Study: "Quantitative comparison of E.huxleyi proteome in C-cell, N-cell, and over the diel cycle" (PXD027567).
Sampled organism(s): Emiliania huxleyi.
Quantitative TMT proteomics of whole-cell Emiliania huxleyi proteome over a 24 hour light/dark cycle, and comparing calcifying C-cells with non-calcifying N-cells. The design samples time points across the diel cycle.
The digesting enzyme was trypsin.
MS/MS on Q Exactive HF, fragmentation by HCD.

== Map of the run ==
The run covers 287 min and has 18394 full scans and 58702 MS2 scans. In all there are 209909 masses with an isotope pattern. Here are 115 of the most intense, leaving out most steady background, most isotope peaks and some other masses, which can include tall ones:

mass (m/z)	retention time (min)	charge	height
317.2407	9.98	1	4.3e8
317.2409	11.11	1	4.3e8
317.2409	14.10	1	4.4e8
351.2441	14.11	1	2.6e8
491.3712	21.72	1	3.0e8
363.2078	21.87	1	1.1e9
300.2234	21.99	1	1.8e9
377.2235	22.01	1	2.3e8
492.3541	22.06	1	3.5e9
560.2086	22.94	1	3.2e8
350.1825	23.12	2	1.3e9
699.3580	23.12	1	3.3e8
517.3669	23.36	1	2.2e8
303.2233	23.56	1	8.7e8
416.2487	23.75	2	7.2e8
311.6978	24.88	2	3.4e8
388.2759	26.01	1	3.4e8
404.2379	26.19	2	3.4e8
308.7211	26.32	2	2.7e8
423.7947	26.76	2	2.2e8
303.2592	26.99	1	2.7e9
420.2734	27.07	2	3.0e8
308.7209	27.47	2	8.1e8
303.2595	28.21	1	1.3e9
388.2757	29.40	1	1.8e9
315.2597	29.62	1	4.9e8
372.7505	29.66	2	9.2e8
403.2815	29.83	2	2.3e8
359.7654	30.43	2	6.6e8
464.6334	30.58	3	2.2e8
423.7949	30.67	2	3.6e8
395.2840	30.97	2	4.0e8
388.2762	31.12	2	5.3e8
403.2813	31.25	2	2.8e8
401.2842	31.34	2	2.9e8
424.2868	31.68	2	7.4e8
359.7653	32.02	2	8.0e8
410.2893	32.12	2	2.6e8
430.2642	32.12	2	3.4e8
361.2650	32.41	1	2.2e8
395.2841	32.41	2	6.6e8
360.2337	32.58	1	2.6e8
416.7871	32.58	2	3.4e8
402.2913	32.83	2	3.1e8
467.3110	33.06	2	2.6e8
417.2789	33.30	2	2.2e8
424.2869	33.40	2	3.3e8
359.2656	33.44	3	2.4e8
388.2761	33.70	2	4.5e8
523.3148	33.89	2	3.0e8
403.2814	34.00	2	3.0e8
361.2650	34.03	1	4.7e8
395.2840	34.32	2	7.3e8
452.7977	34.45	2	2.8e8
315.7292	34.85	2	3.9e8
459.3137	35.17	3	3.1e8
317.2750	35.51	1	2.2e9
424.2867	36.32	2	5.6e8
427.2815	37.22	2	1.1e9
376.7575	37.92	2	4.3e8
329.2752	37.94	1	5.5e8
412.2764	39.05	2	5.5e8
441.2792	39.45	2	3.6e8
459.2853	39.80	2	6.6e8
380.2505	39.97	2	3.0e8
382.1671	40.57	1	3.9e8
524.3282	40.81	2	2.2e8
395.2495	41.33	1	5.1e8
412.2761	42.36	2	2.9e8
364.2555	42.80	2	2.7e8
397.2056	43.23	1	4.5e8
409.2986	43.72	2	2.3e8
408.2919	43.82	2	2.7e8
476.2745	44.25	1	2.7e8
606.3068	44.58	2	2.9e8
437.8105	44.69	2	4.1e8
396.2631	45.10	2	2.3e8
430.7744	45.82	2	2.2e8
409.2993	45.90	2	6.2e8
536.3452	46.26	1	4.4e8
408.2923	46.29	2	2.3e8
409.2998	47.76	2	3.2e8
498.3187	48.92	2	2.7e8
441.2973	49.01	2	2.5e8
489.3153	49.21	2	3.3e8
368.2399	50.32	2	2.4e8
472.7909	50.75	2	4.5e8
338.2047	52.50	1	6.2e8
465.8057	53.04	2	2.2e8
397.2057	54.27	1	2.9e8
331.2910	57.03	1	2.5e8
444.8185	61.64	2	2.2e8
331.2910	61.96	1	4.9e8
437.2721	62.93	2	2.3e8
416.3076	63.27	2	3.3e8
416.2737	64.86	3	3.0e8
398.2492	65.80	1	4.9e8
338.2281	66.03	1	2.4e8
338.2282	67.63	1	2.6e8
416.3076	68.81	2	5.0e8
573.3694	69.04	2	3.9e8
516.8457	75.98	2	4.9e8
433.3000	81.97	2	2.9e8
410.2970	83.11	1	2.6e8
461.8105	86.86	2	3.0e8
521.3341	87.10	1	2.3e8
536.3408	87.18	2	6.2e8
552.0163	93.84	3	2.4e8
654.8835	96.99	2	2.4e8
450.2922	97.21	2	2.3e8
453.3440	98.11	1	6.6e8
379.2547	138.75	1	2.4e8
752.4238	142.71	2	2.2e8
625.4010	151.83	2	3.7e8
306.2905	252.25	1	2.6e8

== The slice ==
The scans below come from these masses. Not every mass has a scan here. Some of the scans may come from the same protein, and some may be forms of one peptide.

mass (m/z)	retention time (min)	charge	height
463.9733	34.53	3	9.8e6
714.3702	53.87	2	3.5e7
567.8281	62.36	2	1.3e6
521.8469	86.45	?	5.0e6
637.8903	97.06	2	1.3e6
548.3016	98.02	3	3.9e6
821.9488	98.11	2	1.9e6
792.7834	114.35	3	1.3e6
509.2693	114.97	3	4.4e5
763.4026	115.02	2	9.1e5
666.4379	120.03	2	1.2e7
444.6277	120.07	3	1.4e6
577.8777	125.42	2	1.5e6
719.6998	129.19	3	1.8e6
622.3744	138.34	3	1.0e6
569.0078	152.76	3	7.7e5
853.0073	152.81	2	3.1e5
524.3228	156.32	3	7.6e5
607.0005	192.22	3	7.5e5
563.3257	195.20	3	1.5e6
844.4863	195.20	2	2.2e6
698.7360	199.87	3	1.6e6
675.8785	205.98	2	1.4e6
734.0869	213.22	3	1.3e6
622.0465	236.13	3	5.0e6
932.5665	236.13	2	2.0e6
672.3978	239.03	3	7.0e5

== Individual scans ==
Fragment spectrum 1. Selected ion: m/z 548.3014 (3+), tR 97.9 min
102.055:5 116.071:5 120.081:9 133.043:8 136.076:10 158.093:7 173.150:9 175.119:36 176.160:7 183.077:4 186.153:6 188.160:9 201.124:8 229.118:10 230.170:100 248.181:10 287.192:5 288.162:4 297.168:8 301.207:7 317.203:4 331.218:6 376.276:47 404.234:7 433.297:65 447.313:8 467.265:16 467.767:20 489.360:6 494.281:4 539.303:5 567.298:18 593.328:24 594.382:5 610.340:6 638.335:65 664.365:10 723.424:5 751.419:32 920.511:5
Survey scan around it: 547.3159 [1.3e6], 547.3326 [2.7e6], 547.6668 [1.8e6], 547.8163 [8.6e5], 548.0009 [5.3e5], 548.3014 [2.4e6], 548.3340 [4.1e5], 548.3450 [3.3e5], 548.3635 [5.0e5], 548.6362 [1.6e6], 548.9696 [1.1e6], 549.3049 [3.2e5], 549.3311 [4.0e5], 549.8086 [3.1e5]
Annotation: 102.055 immonium E; 133.043 immonium C(cam); 136.076 immonium Y; 201.124 internal VE-CO; 229.118 internal VE; 230.170 cleaved tag; 297.168 y3++; 317.203 b1+; 376.276 y1+; 404.234 b2+; 433.297 y2+; 494.281 y7-H2O++; 539.303 a3+; 567.298 b3+; 593.328 y3+; 610.340 a4+; 638.335 b4+; 664.365 y4+; 723.424 a5+; 751.419 b5+
First choice: (tmt)-SSYAIVEAC(cam)GK(tmt) 0.99
From: Large ribosomal subunit protein bL21c (rpl21, Q4G3E8)

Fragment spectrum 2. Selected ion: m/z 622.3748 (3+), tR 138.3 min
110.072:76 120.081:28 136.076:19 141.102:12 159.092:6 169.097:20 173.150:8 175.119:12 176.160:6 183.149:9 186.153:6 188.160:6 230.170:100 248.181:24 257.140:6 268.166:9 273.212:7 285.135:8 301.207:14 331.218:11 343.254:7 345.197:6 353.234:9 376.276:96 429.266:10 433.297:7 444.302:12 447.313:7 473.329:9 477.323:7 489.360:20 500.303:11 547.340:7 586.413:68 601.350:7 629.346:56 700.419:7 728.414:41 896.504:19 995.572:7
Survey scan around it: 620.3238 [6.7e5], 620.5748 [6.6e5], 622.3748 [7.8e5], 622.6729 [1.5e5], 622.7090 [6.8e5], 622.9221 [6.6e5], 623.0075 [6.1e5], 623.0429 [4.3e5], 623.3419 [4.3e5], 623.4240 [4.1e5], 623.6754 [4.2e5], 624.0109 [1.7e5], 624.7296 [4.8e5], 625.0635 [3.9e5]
Annotation: 110.072 immonium H; 120.081 immonium F; 141.102 internal PA-CO; 169.097 internal PA; 230.170 cleaved tag; 257.140 internal FH-CO; 268.166 internal VPA; 273.212 a1+; 285.135 internal FH; 301.207 b1+; 376.276 y1+; 429.266 b2+; 489.360 y2+; 500.303 b3+; 586.413 y3+; 601.350 a4+; 629.346 b4+; 700.419 a5+; 728.414 b5+; 896.504 b7+; 995.572 b8+
First choice: (tmt)-AQAEVPAVFHPIK(tmt) 0.99
From: VWFA domain-containing protein (EMIHUDRAFT_438145, R1BHW6)

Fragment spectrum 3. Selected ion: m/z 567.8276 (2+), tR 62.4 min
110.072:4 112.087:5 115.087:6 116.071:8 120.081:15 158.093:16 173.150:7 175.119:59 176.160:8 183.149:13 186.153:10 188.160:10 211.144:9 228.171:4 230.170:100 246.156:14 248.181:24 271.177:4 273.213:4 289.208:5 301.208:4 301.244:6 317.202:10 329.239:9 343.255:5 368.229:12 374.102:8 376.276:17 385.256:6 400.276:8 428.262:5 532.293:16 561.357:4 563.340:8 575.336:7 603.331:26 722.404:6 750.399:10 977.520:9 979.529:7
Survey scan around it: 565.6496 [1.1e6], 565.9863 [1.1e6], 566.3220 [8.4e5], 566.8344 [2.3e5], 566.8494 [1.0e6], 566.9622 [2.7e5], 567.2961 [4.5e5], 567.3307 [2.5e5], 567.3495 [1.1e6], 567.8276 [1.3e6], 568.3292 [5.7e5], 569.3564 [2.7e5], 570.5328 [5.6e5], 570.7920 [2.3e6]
Annotation: 112.087 immonium R-NH3; 120.081 immonium F; 158.093 y1-NH3+; 175.119 y1+; 230.170 cleaved tag; 271.177 y2-NH3+; 289.208 a1+; 317.202 b1+; 368.229 y3-NH3+; 385.256 y3+; 532.293 b3+; 575.336 a4+; 603.331 b4+; 722.404 a5+; 750.399 b5+
First choice: (tmt)-SSQAFPLR 0.80; else something unlisted 0.20
From: VWFA domain-containing protein (EMIHUDRAFT_438145, R1BHW6), if the peptide is right

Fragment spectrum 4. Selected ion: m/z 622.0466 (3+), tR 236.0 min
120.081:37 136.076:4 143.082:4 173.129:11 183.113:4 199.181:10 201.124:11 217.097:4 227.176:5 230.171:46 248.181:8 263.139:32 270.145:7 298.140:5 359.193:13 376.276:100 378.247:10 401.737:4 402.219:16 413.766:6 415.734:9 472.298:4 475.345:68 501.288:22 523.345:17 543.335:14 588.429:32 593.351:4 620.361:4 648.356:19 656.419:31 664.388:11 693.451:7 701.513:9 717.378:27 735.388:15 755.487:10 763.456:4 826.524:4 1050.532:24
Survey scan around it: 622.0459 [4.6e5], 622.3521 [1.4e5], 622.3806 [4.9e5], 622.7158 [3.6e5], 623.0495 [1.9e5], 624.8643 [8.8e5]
Annotation: 120.081 immonium F; 173.129 internal SL-CO; 183.113 internal SL-H2O; 199.181 internal IL-CO; 201.124 internal SL; 227.176 internal IL; 230.171 cleaved tag; 376.276 y1+; 402.219 b2+; 475.345 y2+; 501.288 b3+; 588.429 y3+; 620.361 a4+; 648.356 b4+; 701.513 y4+; 717.378 b5-H2O+; 735.388 b5+; 1050.532 b8+
First choice: (tmt)-GDVFSLSDILLVK(tmt) 0.99
From: Large ribosomal subunit protein bL21c (rpl21, Q4G3E8)

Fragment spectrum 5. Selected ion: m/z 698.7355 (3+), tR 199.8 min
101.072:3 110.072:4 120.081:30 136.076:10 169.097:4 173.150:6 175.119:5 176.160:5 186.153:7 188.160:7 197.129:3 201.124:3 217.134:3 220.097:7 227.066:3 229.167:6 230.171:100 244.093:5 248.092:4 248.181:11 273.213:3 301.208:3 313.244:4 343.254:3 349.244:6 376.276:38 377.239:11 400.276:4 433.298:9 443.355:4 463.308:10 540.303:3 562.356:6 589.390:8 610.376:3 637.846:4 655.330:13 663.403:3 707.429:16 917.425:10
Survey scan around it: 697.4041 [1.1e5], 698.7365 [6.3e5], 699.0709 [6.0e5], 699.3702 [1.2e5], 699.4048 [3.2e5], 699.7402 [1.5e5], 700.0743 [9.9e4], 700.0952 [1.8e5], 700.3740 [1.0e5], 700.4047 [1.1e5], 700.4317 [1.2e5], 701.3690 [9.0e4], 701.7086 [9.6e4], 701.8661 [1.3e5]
Annotation: 120.081 immonium F; 136.076 immonium Y; 230.171 cleaved tag; 349.244 a1+; 376.276 y1+; 377.239 b1+; 463.308 y2+; 540.303 b2+; 589.390 y6++; 610.376 y3+; 637.846 b6++; 655.330 b3+; 707.429 y4+; 917.425 b5+
First choice: (tmt)-FYDFDK(tmt)LPFSK(tmt) 0.99
From: Large ribosomal subunit protein bL21c (rpl21, Q4G3E8)

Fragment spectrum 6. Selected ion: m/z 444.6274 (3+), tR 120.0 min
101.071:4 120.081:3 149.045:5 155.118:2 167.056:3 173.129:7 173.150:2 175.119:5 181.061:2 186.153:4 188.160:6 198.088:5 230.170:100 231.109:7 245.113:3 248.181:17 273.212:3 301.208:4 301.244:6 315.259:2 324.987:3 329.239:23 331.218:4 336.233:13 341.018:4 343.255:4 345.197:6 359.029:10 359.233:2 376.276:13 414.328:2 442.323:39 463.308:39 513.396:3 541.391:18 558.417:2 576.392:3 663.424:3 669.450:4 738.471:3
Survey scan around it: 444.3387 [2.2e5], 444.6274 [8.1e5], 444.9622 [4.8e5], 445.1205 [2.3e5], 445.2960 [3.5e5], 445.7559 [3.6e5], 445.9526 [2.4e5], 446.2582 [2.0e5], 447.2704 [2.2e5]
Annotation: 101.071 immonium Q; 230.170 cleaved tag; 301.244 a1+; 329.239 b1+; 376.276 y1+; 414.328 a2+; 442.323 b2+; 463.308 y2+; 513.396 a3+; 541.391 b3+; 576.392 y3+; 663.424 y4+; 669.450 b4+; 738.471 b5-H2O+
First choice: (tmt)-VLVQSISK(tmt) 0.99
From: Large ribosomal subunit protein bL21c (rpl21, Q4G3E8)

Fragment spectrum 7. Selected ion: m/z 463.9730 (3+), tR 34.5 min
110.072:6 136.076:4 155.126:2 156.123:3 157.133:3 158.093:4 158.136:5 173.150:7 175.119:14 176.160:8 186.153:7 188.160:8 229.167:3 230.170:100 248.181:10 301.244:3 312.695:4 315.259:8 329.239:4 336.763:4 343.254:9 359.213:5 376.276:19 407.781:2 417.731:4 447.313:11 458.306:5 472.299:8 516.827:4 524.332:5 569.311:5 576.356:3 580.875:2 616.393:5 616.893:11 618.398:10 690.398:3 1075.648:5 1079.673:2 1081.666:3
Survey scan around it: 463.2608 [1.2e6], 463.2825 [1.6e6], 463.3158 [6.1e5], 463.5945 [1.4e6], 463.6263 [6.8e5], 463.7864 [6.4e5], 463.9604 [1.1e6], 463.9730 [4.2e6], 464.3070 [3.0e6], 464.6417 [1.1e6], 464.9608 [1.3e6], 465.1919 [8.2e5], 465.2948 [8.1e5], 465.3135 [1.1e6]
Annotation: 230.170 cleaved tag; 315.259 a1+; 343.254 b1+; 376.276 y1+; 447.313 y2+; 472.299 b2+; 524.332 y6++
First choice: (tmt)-IEGGK(tmt)AK(tmt) 0.70; else something unlisted 0.30
From: Uncharacterized protein (EMIHUDRAFT_245097, R1C2X8), if the peptide is right

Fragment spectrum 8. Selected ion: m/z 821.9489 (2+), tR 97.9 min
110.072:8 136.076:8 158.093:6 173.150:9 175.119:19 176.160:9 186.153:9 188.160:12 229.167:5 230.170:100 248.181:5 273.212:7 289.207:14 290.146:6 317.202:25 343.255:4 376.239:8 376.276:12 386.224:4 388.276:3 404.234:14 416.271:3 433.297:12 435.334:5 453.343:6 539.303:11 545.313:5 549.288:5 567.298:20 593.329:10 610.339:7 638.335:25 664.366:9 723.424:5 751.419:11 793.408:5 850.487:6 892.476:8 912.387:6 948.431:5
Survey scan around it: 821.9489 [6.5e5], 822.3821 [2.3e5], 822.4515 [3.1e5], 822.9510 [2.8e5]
The same neutral mass as scan 1, at another charge and at about the same time. The peaks in common include scan 1's b2+, b3+, b4+, b5+, y1+, y2+, y3+ and y4+.
Annotation: 136.076 immonium Y; 230.170 cleaved tag; 289.207 a1+; 317.202 b1+; 376.239 a2+; 376.276 y1+; 386.224 b2-H2O+; 404.234 b2+; 416.271 y2-NH3+; 433.297 y2+; 539.303 a3+; 549.288 b3-H2O+; 567.298 b3+; 593.329 y3+; 610.339 a4+; 638.335 b4+; 664.366 y4+; 723.424 a5+; 751.419 b5+; 793.408 y5+; 850.487 b6+; 892.476 y6+
First choice: (tmt)-SSYAIVEAC(cam)GK(tmt) 0.99
From: Large ribosomal subunit protein bL21c (rpl21, Q4G3E8)

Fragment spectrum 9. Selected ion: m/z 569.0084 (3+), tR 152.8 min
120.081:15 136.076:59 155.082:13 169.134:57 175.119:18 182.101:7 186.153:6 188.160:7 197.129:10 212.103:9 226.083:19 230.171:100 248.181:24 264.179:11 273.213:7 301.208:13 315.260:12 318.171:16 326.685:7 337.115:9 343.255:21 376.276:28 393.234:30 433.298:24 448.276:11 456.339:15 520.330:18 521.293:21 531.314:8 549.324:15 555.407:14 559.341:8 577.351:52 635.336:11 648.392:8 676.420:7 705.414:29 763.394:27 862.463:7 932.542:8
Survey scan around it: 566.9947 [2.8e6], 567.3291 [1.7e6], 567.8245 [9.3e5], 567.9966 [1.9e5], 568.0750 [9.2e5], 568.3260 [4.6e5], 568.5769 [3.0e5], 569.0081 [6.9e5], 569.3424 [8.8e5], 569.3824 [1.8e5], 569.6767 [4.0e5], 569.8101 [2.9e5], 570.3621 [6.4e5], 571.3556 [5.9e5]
Annotation: 120.081 immonium F; 212.103 internal GGP; 230.171 cleaved tag; 273.213 a1+; 301.208 b1+; 376.276 y1+; 433.298 y2+; 448.276 b2+; 520.330 y3+; 531.314 b3-H2O+; 549.324 b3+; 559.341 y4-H2O+; 577.351 y4+; 648.392 b4+; 676.420 y5+; 705.414 b5+; 932.542 b8+
First choice: (tmt)-AFTVGIGGPVGSGK(tmt) 0.99
From: CobW/HypB/UreG nucleotide-binding domain-containing protein (EHUX00137_LOCUS25888, A0A7S3WKH8)

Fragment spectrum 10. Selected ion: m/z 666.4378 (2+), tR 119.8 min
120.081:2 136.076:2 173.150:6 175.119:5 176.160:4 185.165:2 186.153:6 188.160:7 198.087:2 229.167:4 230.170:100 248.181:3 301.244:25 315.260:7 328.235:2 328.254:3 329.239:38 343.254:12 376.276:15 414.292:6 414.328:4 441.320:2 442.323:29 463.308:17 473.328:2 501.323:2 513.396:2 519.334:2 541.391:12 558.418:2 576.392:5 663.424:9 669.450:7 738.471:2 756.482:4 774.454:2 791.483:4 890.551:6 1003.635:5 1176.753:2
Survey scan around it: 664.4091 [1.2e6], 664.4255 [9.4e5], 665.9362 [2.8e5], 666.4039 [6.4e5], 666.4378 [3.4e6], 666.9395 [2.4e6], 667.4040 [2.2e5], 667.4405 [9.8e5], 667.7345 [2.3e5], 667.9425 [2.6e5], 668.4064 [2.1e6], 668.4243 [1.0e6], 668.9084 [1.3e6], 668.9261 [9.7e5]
The same neutral mass as scan 6, at another charge and at about the same time. Recurring here: that scan's b1+, b2+, b3+, b4+, y1+, y2+, y3+ and y4+.
Annotation: 230.170 cleaved tag; 301.244 a1+; 329.239 b1+; 376.276 y1+; 414.328 a2+; 442.323 b2+; 463.308 y2+; 513.396 a3+; 541.391 b3+; 576.392 y3+; 663.424 y4+; 669.450 b4+; 738.471 b5-H2O+; 756.482 b5+; 774.454 y5-NH3+; 791.483 y5+; 890.551 y6+; 1003.635 y7+
First choice: (tmt)-VLVQSISK(tmt) 0.99
From: Large ribosomal subunit protein bL21c (rpl21, Q4G3E8)

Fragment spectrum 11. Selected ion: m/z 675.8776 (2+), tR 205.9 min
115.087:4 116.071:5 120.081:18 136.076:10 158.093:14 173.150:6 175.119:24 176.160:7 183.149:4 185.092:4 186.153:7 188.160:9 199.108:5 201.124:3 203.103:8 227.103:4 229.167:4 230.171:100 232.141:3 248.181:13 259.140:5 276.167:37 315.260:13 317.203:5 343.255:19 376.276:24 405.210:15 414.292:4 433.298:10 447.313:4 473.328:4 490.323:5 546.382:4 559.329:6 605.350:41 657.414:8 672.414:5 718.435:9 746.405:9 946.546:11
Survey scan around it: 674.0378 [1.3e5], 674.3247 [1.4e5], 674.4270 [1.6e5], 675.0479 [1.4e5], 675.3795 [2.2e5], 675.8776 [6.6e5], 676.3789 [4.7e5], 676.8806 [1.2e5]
Annotation: 120.081 immonium F; 158.093 y1-NH3+; 175.119 y1+; 230.171 cleaved tag; 259.140 y2-NH3+; 276.167 y2+; 315.260 a1+; 343.255 b1+; 405.210 y3+; 490.323 b2+; 605.350 b3+; 718.435 b4+; 746.405 y6+; 946.546 b6+
First choice: (tmt)-LFDLLDETR 0.99
From: VWFA domain-containing protein (EMIHUDRAFT_438145, R1BHW6)

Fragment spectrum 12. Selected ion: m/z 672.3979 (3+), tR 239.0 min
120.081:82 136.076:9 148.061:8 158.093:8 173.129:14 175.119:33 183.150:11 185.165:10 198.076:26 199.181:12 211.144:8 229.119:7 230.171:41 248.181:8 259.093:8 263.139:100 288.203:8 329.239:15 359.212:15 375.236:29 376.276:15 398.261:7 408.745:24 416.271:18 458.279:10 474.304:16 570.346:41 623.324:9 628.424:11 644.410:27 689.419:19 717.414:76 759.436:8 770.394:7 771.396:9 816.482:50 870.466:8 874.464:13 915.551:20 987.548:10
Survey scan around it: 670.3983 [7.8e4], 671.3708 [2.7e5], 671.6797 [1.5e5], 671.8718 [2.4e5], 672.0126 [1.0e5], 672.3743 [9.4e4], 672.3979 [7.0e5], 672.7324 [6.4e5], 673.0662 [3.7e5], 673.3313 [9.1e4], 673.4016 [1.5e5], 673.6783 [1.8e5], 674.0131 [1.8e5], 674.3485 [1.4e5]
Annotation: 120.081 immonium F; 158.093 y1-NH3+; 175.119 y1+; 229.119 internal LD; 230.171 cleaved tag; 288.203 y2+; 329.239 b1+; 375.236 y3+; 398.261 b2-H2O+; 416.271 b2+; 474.304 y4+; 570.346 b4+; 644.410 y6+; 689.419 a5+; 717.414 b5+; 759.436 y7+; 816.482 b6+; 874.464 y8+; 915.551 b7+; 987.548 y9+
First choice: (tmt)-VSPGFVVLLDDGLVSLR 0.99
From: Pyruvate kinase (EHUX00137_LOCUS45824, A0A7S3X7B0)

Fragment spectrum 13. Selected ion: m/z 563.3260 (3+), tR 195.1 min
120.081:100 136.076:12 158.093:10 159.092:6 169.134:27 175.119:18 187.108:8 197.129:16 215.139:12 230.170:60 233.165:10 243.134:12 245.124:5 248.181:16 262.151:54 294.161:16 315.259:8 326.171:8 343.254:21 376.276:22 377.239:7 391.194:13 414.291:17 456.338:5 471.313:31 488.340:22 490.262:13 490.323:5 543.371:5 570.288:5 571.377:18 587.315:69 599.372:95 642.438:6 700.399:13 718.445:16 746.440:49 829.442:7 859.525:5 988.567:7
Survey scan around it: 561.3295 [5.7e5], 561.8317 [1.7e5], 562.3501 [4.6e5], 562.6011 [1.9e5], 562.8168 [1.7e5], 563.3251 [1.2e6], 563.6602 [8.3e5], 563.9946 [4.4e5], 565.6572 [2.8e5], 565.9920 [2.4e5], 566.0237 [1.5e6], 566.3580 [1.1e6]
Annotation: 120.081 immonium F; 158.093 y1-NH3+; 169.134 internal PV-CO; 175.119 y1+; 197.129 internal PV; 215.139 internal LE-CO; 230.170 cleaved tag; 243.134 internal LE; 245.124 y2-NH3+; 262.151 y2+; 294.161 y5++; 315.259 a1+; 326.171 internal PVE; 343.254 b1+; 391.194 y3+; 414.291 b2+; 471.313 b3+; 490.262 y4+; 570.288 y5-NH3+; 571.377 a4+; 587.315 y5+; 599.372 b4+; 700.399 y6+; 718.445 a5+; 746.440 b5+; 829.442 y7+; 859.525 b6+; 988.567 b7+
First choice: (tmt)-LAGQFLELPVESR 0.99
From: MIF4G domain-containing protein (EMIHUDRAFT_448761, R1E135)

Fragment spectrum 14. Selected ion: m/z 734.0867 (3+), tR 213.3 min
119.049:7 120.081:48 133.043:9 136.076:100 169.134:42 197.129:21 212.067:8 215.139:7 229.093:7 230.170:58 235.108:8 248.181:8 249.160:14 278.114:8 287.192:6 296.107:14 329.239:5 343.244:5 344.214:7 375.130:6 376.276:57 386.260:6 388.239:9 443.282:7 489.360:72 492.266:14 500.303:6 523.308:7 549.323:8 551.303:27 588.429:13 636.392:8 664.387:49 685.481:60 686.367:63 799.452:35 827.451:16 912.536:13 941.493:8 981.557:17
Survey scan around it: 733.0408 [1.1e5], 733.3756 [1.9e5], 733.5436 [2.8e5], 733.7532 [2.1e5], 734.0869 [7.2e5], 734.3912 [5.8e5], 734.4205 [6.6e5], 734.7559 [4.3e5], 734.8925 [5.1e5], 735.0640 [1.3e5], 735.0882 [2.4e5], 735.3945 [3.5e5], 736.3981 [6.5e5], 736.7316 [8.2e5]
Annotation: 120.081 immonium F; 136.076 immonium Y; 169.134 internal VP-CO; 197.129 internal VP; 229.093 internal NN; 230.170 cleaved tag; 278.114 internal YN; 287.192 b1+; 343.244 y4++; 376.276 y1+; 388.239 b2+; 489.360 y2+; 523.308 a3+; 551.303 b3+; 588.429 y3+; 636.392 a4+; 664.387 b4+; 685.481 y4+; 827.451 b5+; 941.493 b6+
First choice: (tmt)-GTYLYNNVDFVPVLK(tmt) 0.99
From: Fungal lipase-type domain-containing protein (EMIHUDRAFT_436974, R1BWH0)
Probably co-isolated: (tmt)-NVGGEILC(cam)YIT (2+, m/z 734.39): 443.282 b2+; 500.303 b3+; 686.367 b5+; 799.452 b6+; 912.536 b7+

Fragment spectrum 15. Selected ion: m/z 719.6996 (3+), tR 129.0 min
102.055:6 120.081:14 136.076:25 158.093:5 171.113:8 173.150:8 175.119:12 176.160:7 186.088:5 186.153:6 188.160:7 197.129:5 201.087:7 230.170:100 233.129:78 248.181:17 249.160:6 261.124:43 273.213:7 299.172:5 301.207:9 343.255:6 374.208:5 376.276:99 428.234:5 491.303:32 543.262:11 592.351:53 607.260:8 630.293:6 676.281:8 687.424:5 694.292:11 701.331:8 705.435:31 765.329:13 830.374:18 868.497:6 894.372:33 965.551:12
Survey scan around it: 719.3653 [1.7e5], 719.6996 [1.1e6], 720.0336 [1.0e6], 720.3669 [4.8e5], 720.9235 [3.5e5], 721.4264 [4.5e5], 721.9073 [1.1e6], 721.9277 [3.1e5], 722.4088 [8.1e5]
Annotation: 102.055 immonium E; 136.076 immonium Y; 158.093 internal GQ-CO; 171.113 internal IG; 186.088 internal GQ; 201.087 internal AE; 230.170 cleaved tag; 233.129 internal PY-CO; 261.124 internal PY; 299.172 internal IGQ; 374.208 internal PYL; 376.276 y1+; 428.234 b2-CH4SO+; 491.303 y2+; 543.262 b3-CH4SO+; 592.351 y3+; 607.260 b3+; 630.293 b4-CH4SO+; 676.281 b4-H2O+; 687.424 y4-H2O+; 694.292 b4+; 701.331 b5-CH4SO+; 705.435 y4+; 765.329 b5+; 830.374 b6-CH4SO+; 868.497 y5+; 894.372 b6+; 965.551 y6+
First choice: (tmt)-M(ox)DDSAEIGQPYLTDK(tmt) 0.99
From: Large ribosomal subunit protein bL21c (rpl21, Q4G3E8)

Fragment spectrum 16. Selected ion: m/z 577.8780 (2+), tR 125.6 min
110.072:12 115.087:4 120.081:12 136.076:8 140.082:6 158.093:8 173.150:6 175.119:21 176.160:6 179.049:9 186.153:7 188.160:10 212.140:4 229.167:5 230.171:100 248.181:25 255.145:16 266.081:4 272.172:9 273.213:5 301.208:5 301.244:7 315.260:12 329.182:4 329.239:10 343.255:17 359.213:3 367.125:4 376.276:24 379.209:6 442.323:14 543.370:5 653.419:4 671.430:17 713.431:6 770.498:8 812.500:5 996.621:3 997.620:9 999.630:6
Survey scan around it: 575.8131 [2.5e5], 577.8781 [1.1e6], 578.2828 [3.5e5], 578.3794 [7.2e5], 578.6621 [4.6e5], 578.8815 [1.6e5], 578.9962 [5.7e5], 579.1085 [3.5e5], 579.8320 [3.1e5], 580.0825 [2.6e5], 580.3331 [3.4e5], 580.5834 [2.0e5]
Annotation: 158.093 y1-NH3+; 175.119 y1+; 230.171 cleaved tag; 255.145 y2-NH3+; 272.172 y2+; 315.260 a1+; 329.182 internal VTQ; 343.255 b1+; 442.323 b2+; 543.370 b3+; 653.419 b4-H2O+; 671.430 b4+; 713.431 y6+; 770.498 b5+; 812.500 y7+
First choice: (tmt)-LVTQVLPR 0.99
From: 50S ribosomal protein L5 (EMIHUDRAFT_235133, R1F4H6)

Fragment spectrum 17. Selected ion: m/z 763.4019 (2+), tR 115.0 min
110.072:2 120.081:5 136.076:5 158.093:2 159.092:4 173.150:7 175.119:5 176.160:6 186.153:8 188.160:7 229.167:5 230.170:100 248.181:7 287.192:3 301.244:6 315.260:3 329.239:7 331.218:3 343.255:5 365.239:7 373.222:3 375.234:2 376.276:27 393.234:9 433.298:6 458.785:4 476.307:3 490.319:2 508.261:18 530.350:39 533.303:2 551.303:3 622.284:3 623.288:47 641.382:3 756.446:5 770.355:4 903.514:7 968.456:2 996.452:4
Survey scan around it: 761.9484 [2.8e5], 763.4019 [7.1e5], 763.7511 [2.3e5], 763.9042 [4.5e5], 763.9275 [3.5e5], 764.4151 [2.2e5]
Annotation: 120.081 immonium F; 136.076 immonium Y; 230.170 cleaved tag; 365.239 a1+; 376.276 y1+; 393.234 b1+; 433.298 y2+; 508.261 b2+; 530.350 y3+; 623.288 b3+; 641.382 y4-H2O+; 756.446 y5+; 770.355 b4+; 903.514 y6+; 968.456 a6+; 996.452 b6+
First choice: (tmt)-YDDFPEPGK(tmt) 0.99
From: Fungal lipase-type domain-containing protein (EMIHUDRAFT_436974, R1BWH0)

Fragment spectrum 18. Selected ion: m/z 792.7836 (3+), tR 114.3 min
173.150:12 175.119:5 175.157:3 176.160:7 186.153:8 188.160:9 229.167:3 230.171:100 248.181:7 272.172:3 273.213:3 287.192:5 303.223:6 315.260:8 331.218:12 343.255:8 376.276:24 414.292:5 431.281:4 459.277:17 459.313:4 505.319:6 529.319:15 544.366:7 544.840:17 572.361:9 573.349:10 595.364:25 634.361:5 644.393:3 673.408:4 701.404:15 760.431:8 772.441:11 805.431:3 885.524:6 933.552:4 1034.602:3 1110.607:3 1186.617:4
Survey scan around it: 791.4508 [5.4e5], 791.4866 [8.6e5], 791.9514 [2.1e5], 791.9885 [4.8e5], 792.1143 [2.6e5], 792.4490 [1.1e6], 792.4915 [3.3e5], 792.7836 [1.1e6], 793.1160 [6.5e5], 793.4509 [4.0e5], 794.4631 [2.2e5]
Annotation: 230.171 cleaved tag; 303.223 a1+; 331.218 b1+; 376.276 y1+; 431.281 a2+; 459.277 b2+; 505.319 y2+; 544.366 a3+; 544.840 y5++; 572.361 b3+; 595.364 y6++; 634.361 y3+; 673.408 a4+; 701.404 b4+; 772.441 b5+; 885.524 b6+; 1186.617 b9+
First choice: (tmt)-TQLEALGEDTPK(tmt)EEK(tmt) picked at isotope +1 0.99
From: MIF4G domain-containing protein (EMIHUDRAFT_448761, R1E135)

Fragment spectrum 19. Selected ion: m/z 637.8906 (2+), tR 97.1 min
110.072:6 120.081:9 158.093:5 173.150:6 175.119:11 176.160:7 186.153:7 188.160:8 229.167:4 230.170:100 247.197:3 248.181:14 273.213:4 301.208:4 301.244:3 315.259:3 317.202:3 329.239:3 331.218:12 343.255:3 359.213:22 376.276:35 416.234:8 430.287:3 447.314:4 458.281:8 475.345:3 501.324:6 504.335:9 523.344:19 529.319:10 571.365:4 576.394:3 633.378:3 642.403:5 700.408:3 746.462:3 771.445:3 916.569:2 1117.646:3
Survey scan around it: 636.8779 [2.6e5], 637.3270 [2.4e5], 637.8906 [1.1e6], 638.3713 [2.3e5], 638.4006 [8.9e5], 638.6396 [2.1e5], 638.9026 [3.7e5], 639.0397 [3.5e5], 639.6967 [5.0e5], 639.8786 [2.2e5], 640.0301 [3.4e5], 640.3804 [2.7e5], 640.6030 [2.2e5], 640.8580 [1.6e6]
Annotation: 230.170 cleaved tag; 331.218 a1+; 359.213 b1+; 376.276 y1+; 416.234 b2+; 430.287 y2-NH3+; 447.314 y2+; 501.324 a3+; 504.335 y3+; 529.319 b3+; 633.378 y4+; 642.403 b4+; 746.462 y5+; 771.445 b5+; 916.569 y7+
First choice: (tmt)-EGLLEGAK(tmt) 0.99
From: 50S ribosomal protein L5 (EMIHUDRAFT_235133, R1F4H6)

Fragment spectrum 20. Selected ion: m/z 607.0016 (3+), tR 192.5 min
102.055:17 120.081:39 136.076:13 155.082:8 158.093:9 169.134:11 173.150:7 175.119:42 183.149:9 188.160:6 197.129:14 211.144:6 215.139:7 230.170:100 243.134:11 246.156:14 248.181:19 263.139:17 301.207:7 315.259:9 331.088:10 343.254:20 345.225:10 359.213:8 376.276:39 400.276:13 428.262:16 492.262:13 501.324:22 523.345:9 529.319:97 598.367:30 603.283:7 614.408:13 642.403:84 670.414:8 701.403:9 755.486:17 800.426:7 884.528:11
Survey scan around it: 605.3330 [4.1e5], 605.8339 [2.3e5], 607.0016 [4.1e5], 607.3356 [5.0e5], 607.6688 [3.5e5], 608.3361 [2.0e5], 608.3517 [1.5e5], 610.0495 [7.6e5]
Annotation: 102.055 immonium E; 158.093 y1-NH3+; 175.119 y1+; 215.139 internal EI-CO; 230.170 cleaved tag; 243.134 internal EI; 246.156 y2+; 315.259 a1+; 343.254 b1+; 345.225 y3+; 400.276 b2+; 428.262 y4-CH4SO+; 492.262 y4+; 501.324 a3+; 529.319 b3+; 598.367 y6-CH4SO+; 614.408 a4+; 642.403 b4+; 755.486 b5+; 800.426 y8-CH4SO+; 884.528 b6+
First choice: (tmt)-LGEIIEASDGLM(ox)VAR 0.99
From: Pyruvate kinase (EHUX00137_LOCUS45824, A0A7S3X7B0)

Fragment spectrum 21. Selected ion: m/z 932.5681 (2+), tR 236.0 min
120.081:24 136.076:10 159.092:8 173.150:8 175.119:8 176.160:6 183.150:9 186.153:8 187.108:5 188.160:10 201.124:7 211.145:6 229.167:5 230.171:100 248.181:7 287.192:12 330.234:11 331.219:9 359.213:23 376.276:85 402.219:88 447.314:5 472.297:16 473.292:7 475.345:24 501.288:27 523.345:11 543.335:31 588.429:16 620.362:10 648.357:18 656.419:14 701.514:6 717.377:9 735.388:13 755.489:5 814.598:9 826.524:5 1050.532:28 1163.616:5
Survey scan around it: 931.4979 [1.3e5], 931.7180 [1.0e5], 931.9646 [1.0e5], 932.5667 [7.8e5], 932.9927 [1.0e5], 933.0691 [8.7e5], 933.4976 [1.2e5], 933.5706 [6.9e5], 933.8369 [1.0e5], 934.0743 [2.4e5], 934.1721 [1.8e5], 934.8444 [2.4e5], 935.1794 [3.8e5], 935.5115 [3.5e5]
Same neutral mass as scan 4, at another charge and at about the same time. Recurring here: scan 4's b3+, b4+, b5+, b8+, y1+, y2+, y3+ and y4+.
Annotation: 120.081 immonium F; 201.124 internal SL; 230.171 cleaved tag; 287.192 b1+; 376.276 y1+; 402.219 b2+; 473.292 a3+; 475.345 y2+; 501.288 b3+; 588.429 y3+; 620.362 a4+; 648.357 b4+; 701.514 y4+; 717.377 b5-H2O+; 735.388 b5+; 814.598 y5+; 1050.532 b8+; 1163.616 b9+
First choice: (tmt)-GDVFSLSDILLVK(tmt) 0.99
From: Large ribosomal subunit protein bL21c (rpl21, Q4G3E8)

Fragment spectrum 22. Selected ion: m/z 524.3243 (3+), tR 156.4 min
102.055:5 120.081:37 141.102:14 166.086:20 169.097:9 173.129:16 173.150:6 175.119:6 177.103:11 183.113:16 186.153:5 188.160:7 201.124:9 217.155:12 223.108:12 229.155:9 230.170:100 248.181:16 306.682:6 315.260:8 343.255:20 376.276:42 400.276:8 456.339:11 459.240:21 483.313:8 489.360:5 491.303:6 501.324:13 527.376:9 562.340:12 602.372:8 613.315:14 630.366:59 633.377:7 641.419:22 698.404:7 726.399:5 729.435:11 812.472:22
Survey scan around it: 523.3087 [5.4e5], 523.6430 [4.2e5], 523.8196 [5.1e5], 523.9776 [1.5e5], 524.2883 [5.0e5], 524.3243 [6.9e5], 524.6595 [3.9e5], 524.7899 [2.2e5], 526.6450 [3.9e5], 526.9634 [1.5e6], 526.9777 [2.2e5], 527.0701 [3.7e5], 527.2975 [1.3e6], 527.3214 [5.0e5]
Annotation: 230.170 cleaved tag; 315.260 a1+; 343.255 b1+; 376.276 y1+; 456.339 b2+; 491.303 y2+; 527.376 b3+; 562.340 y3+; 633.377 y4+; 641.419 b4+
First choice: (tmt)-ILANLSPAADK(tmt) 0.98
From: VWFA domain-containing protein (EMIHUDRAFT_438145, R1BHW6)

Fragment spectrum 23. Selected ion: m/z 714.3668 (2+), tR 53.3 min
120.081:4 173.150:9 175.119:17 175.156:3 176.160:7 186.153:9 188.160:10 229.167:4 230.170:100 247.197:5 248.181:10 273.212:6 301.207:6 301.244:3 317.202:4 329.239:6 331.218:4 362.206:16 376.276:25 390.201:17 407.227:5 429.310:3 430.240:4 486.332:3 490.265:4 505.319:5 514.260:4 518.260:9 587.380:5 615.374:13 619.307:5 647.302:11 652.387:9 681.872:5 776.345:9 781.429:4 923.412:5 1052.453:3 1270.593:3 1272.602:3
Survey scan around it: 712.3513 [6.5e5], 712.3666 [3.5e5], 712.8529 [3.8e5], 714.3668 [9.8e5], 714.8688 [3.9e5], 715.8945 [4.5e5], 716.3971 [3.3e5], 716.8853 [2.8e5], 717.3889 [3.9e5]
Annotation: 120.081 immonium F; 230.170 cleaved tag; 362.206 a1+; 376.276 y1+; 390.201 b1+; 490.265 a2+; 505.319 y2+; 518.260 b2+; 619.307 a3+; 647.302 b3+; 652.387 y3+; 776.345 b4+; 781.429 y4+; 923.412 b5+; 1052.453 b6+
First choice: (tmt)-C(cam)QEEFEK(tmt) 0.99
From: MIF4G domain-containing protein (EMIHUDRAFT_448761, R1E135)

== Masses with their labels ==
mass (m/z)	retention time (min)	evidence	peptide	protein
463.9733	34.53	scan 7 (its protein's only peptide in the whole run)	(tmt)-IEGGK(tmt)AK(tmt) (uncertain)	Uncharacterized protein (R1C2X8), if the peptide is right (rests on one peptide)
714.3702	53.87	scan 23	(tmt)-C(cam)QEEFEK(tmt)	MIF4G domain-containing protein (R1E135)
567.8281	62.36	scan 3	(tmt)-SSQAFPLR (uncertain)	VWFA domain-containing protein (R1BHW6), if the peptide is right
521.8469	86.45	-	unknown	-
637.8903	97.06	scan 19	(tmt)-EGLLEGAK(tmt)	50S ribosomal protein L5 (R1F4H6)
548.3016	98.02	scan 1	(tmt)-SSYAIVEAC(cam)GK(tmt)	rpl21
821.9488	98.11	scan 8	(tmt)-SSYAIVEAC(cam)GK(tmt)	rpl21
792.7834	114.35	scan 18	(tmt)-TQLEALGEDTPK(tmt)EEK(tmt) picked at isotope +1	MIF4G domain-containing protein (R1E135)
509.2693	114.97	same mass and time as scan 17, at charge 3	(tmt)-YDDFPEPGK(tmt)	Fungal lipase-type domain-containing protein (R1BWH0)
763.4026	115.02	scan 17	(tmt)-YDDFPEPGK(tmt)	Fungal lipase-type domain-containing protein (R1BWH0)
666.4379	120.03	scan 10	(tmt)-VLVQSISK(tmt)	rpl21
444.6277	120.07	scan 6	(tmt)-VLVQSISK(tmt)	rpl21
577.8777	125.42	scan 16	(tmt)-LVTQVLPR	50S ribosomal protein L5 (R1F4H6)
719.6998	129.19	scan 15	(tmt)-M(ox)DDSAEIGQPYLTDK(tmt)	rpl21
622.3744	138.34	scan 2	(tmt)-AQAEVPAVFHPIK(tmt)	VWFA domain-containing protein (R1BHW6)
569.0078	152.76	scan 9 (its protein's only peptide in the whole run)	(tmt)-AFTVGIGGPVGSGK(tmt)	CobW/HypB/UreG nucleotide-binding domain-containing protein (A0A7S3WKH8) (rests on one peptide)
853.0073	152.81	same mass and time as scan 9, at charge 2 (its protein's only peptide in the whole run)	(tmt)-AFTVGIGGPVGSGK(tmt)	CobW/HypB/UreG nucleotide-binding domain-containing protein (A0A7S3WKH8) (rests on one peptide)
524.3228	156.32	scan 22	(tmt)-ILANLSPAADK(tmt)	VWFA domain-containing protein (R1BHW6)
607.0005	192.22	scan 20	(tmt)-LGEIIEASDGLM(ox)VAR	Pyruvate kinase (A0A7S3X7B0)
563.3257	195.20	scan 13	(tmt)-LAGQFLELPVESR	MIF4G domain-containing protein (R1E135)
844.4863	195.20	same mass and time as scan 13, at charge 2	(tmt)-LAGQFLELPVESR	MIF4G domain-containing protein (R1E135)
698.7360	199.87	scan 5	(tmt)-FYDFDK(tmt)LPFSK(tmt)	rpl21
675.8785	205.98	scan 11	(tmt)-LFDLLDETR	VWFA domain-containing protein (R1BHW6)
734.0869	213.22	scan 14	(tmt)-GTYLYNNVDFVPVLK(tmt)	Fungal lipase-type domain-containing protein (R1BWH0)
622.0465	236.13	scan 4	(tmt)-GDVFSLSDILLVK(tmt)	rpl21
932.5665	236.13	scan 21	(tmt)-GDVFSLSDILLVK(tmt)	rpl21
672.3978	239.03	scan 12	(tmt)-VSPGFVVLLDDGLVSLR	Pyruvate kinase (A0A7S3X7B0)

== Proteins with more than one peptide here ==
- Scans 1, 4, 5, 6, 8, 10, 15 and 21: 5 peptides of Large ribosomal subunit protein bL21c (rpl21, Q4G3E8). These scans cover residues 2-12, 21-59 and 99-106 of its 116 residues.
- Scans 2, 11 and 22: 3 peptides of VWFA domain-containing protein (EMIHUDRAFT_438145, R1BHW6). These scans cover residues 165-175, 277-285 and 321-333 of its 359 residues. Scan 3 may belong here too.
- Scans 12 and 20: 2 peptides of Pyruvate kinase (EHUX00137_LOCUS45824, A0A7S3X7B0). These scans cover residues 151-167 and 273-287 of its 643 residues.
- Scans 13, 18 and 23: 3 peptides of MIF4G domain-containing protein (EMIHUDRAFT_448761, R1E135). These scans cover residues 310-322, 381-387 and 393-407 of its 509 residues.
- Scans 14 and 17: 2 peptides of Fungal lipase-type domain-containing protein (EMIHUDRAFT_436974, R1BWH0). These scans cover residues 72-86 and 315-323 of its 340 residues.
- Scans 16 and 19: 2 peptides of 50S ribosomal protein L5 (EMIHUDRAFT_235133, R1F4H6). These scans cover residues 82-89 and 104-111 of its 183 residues.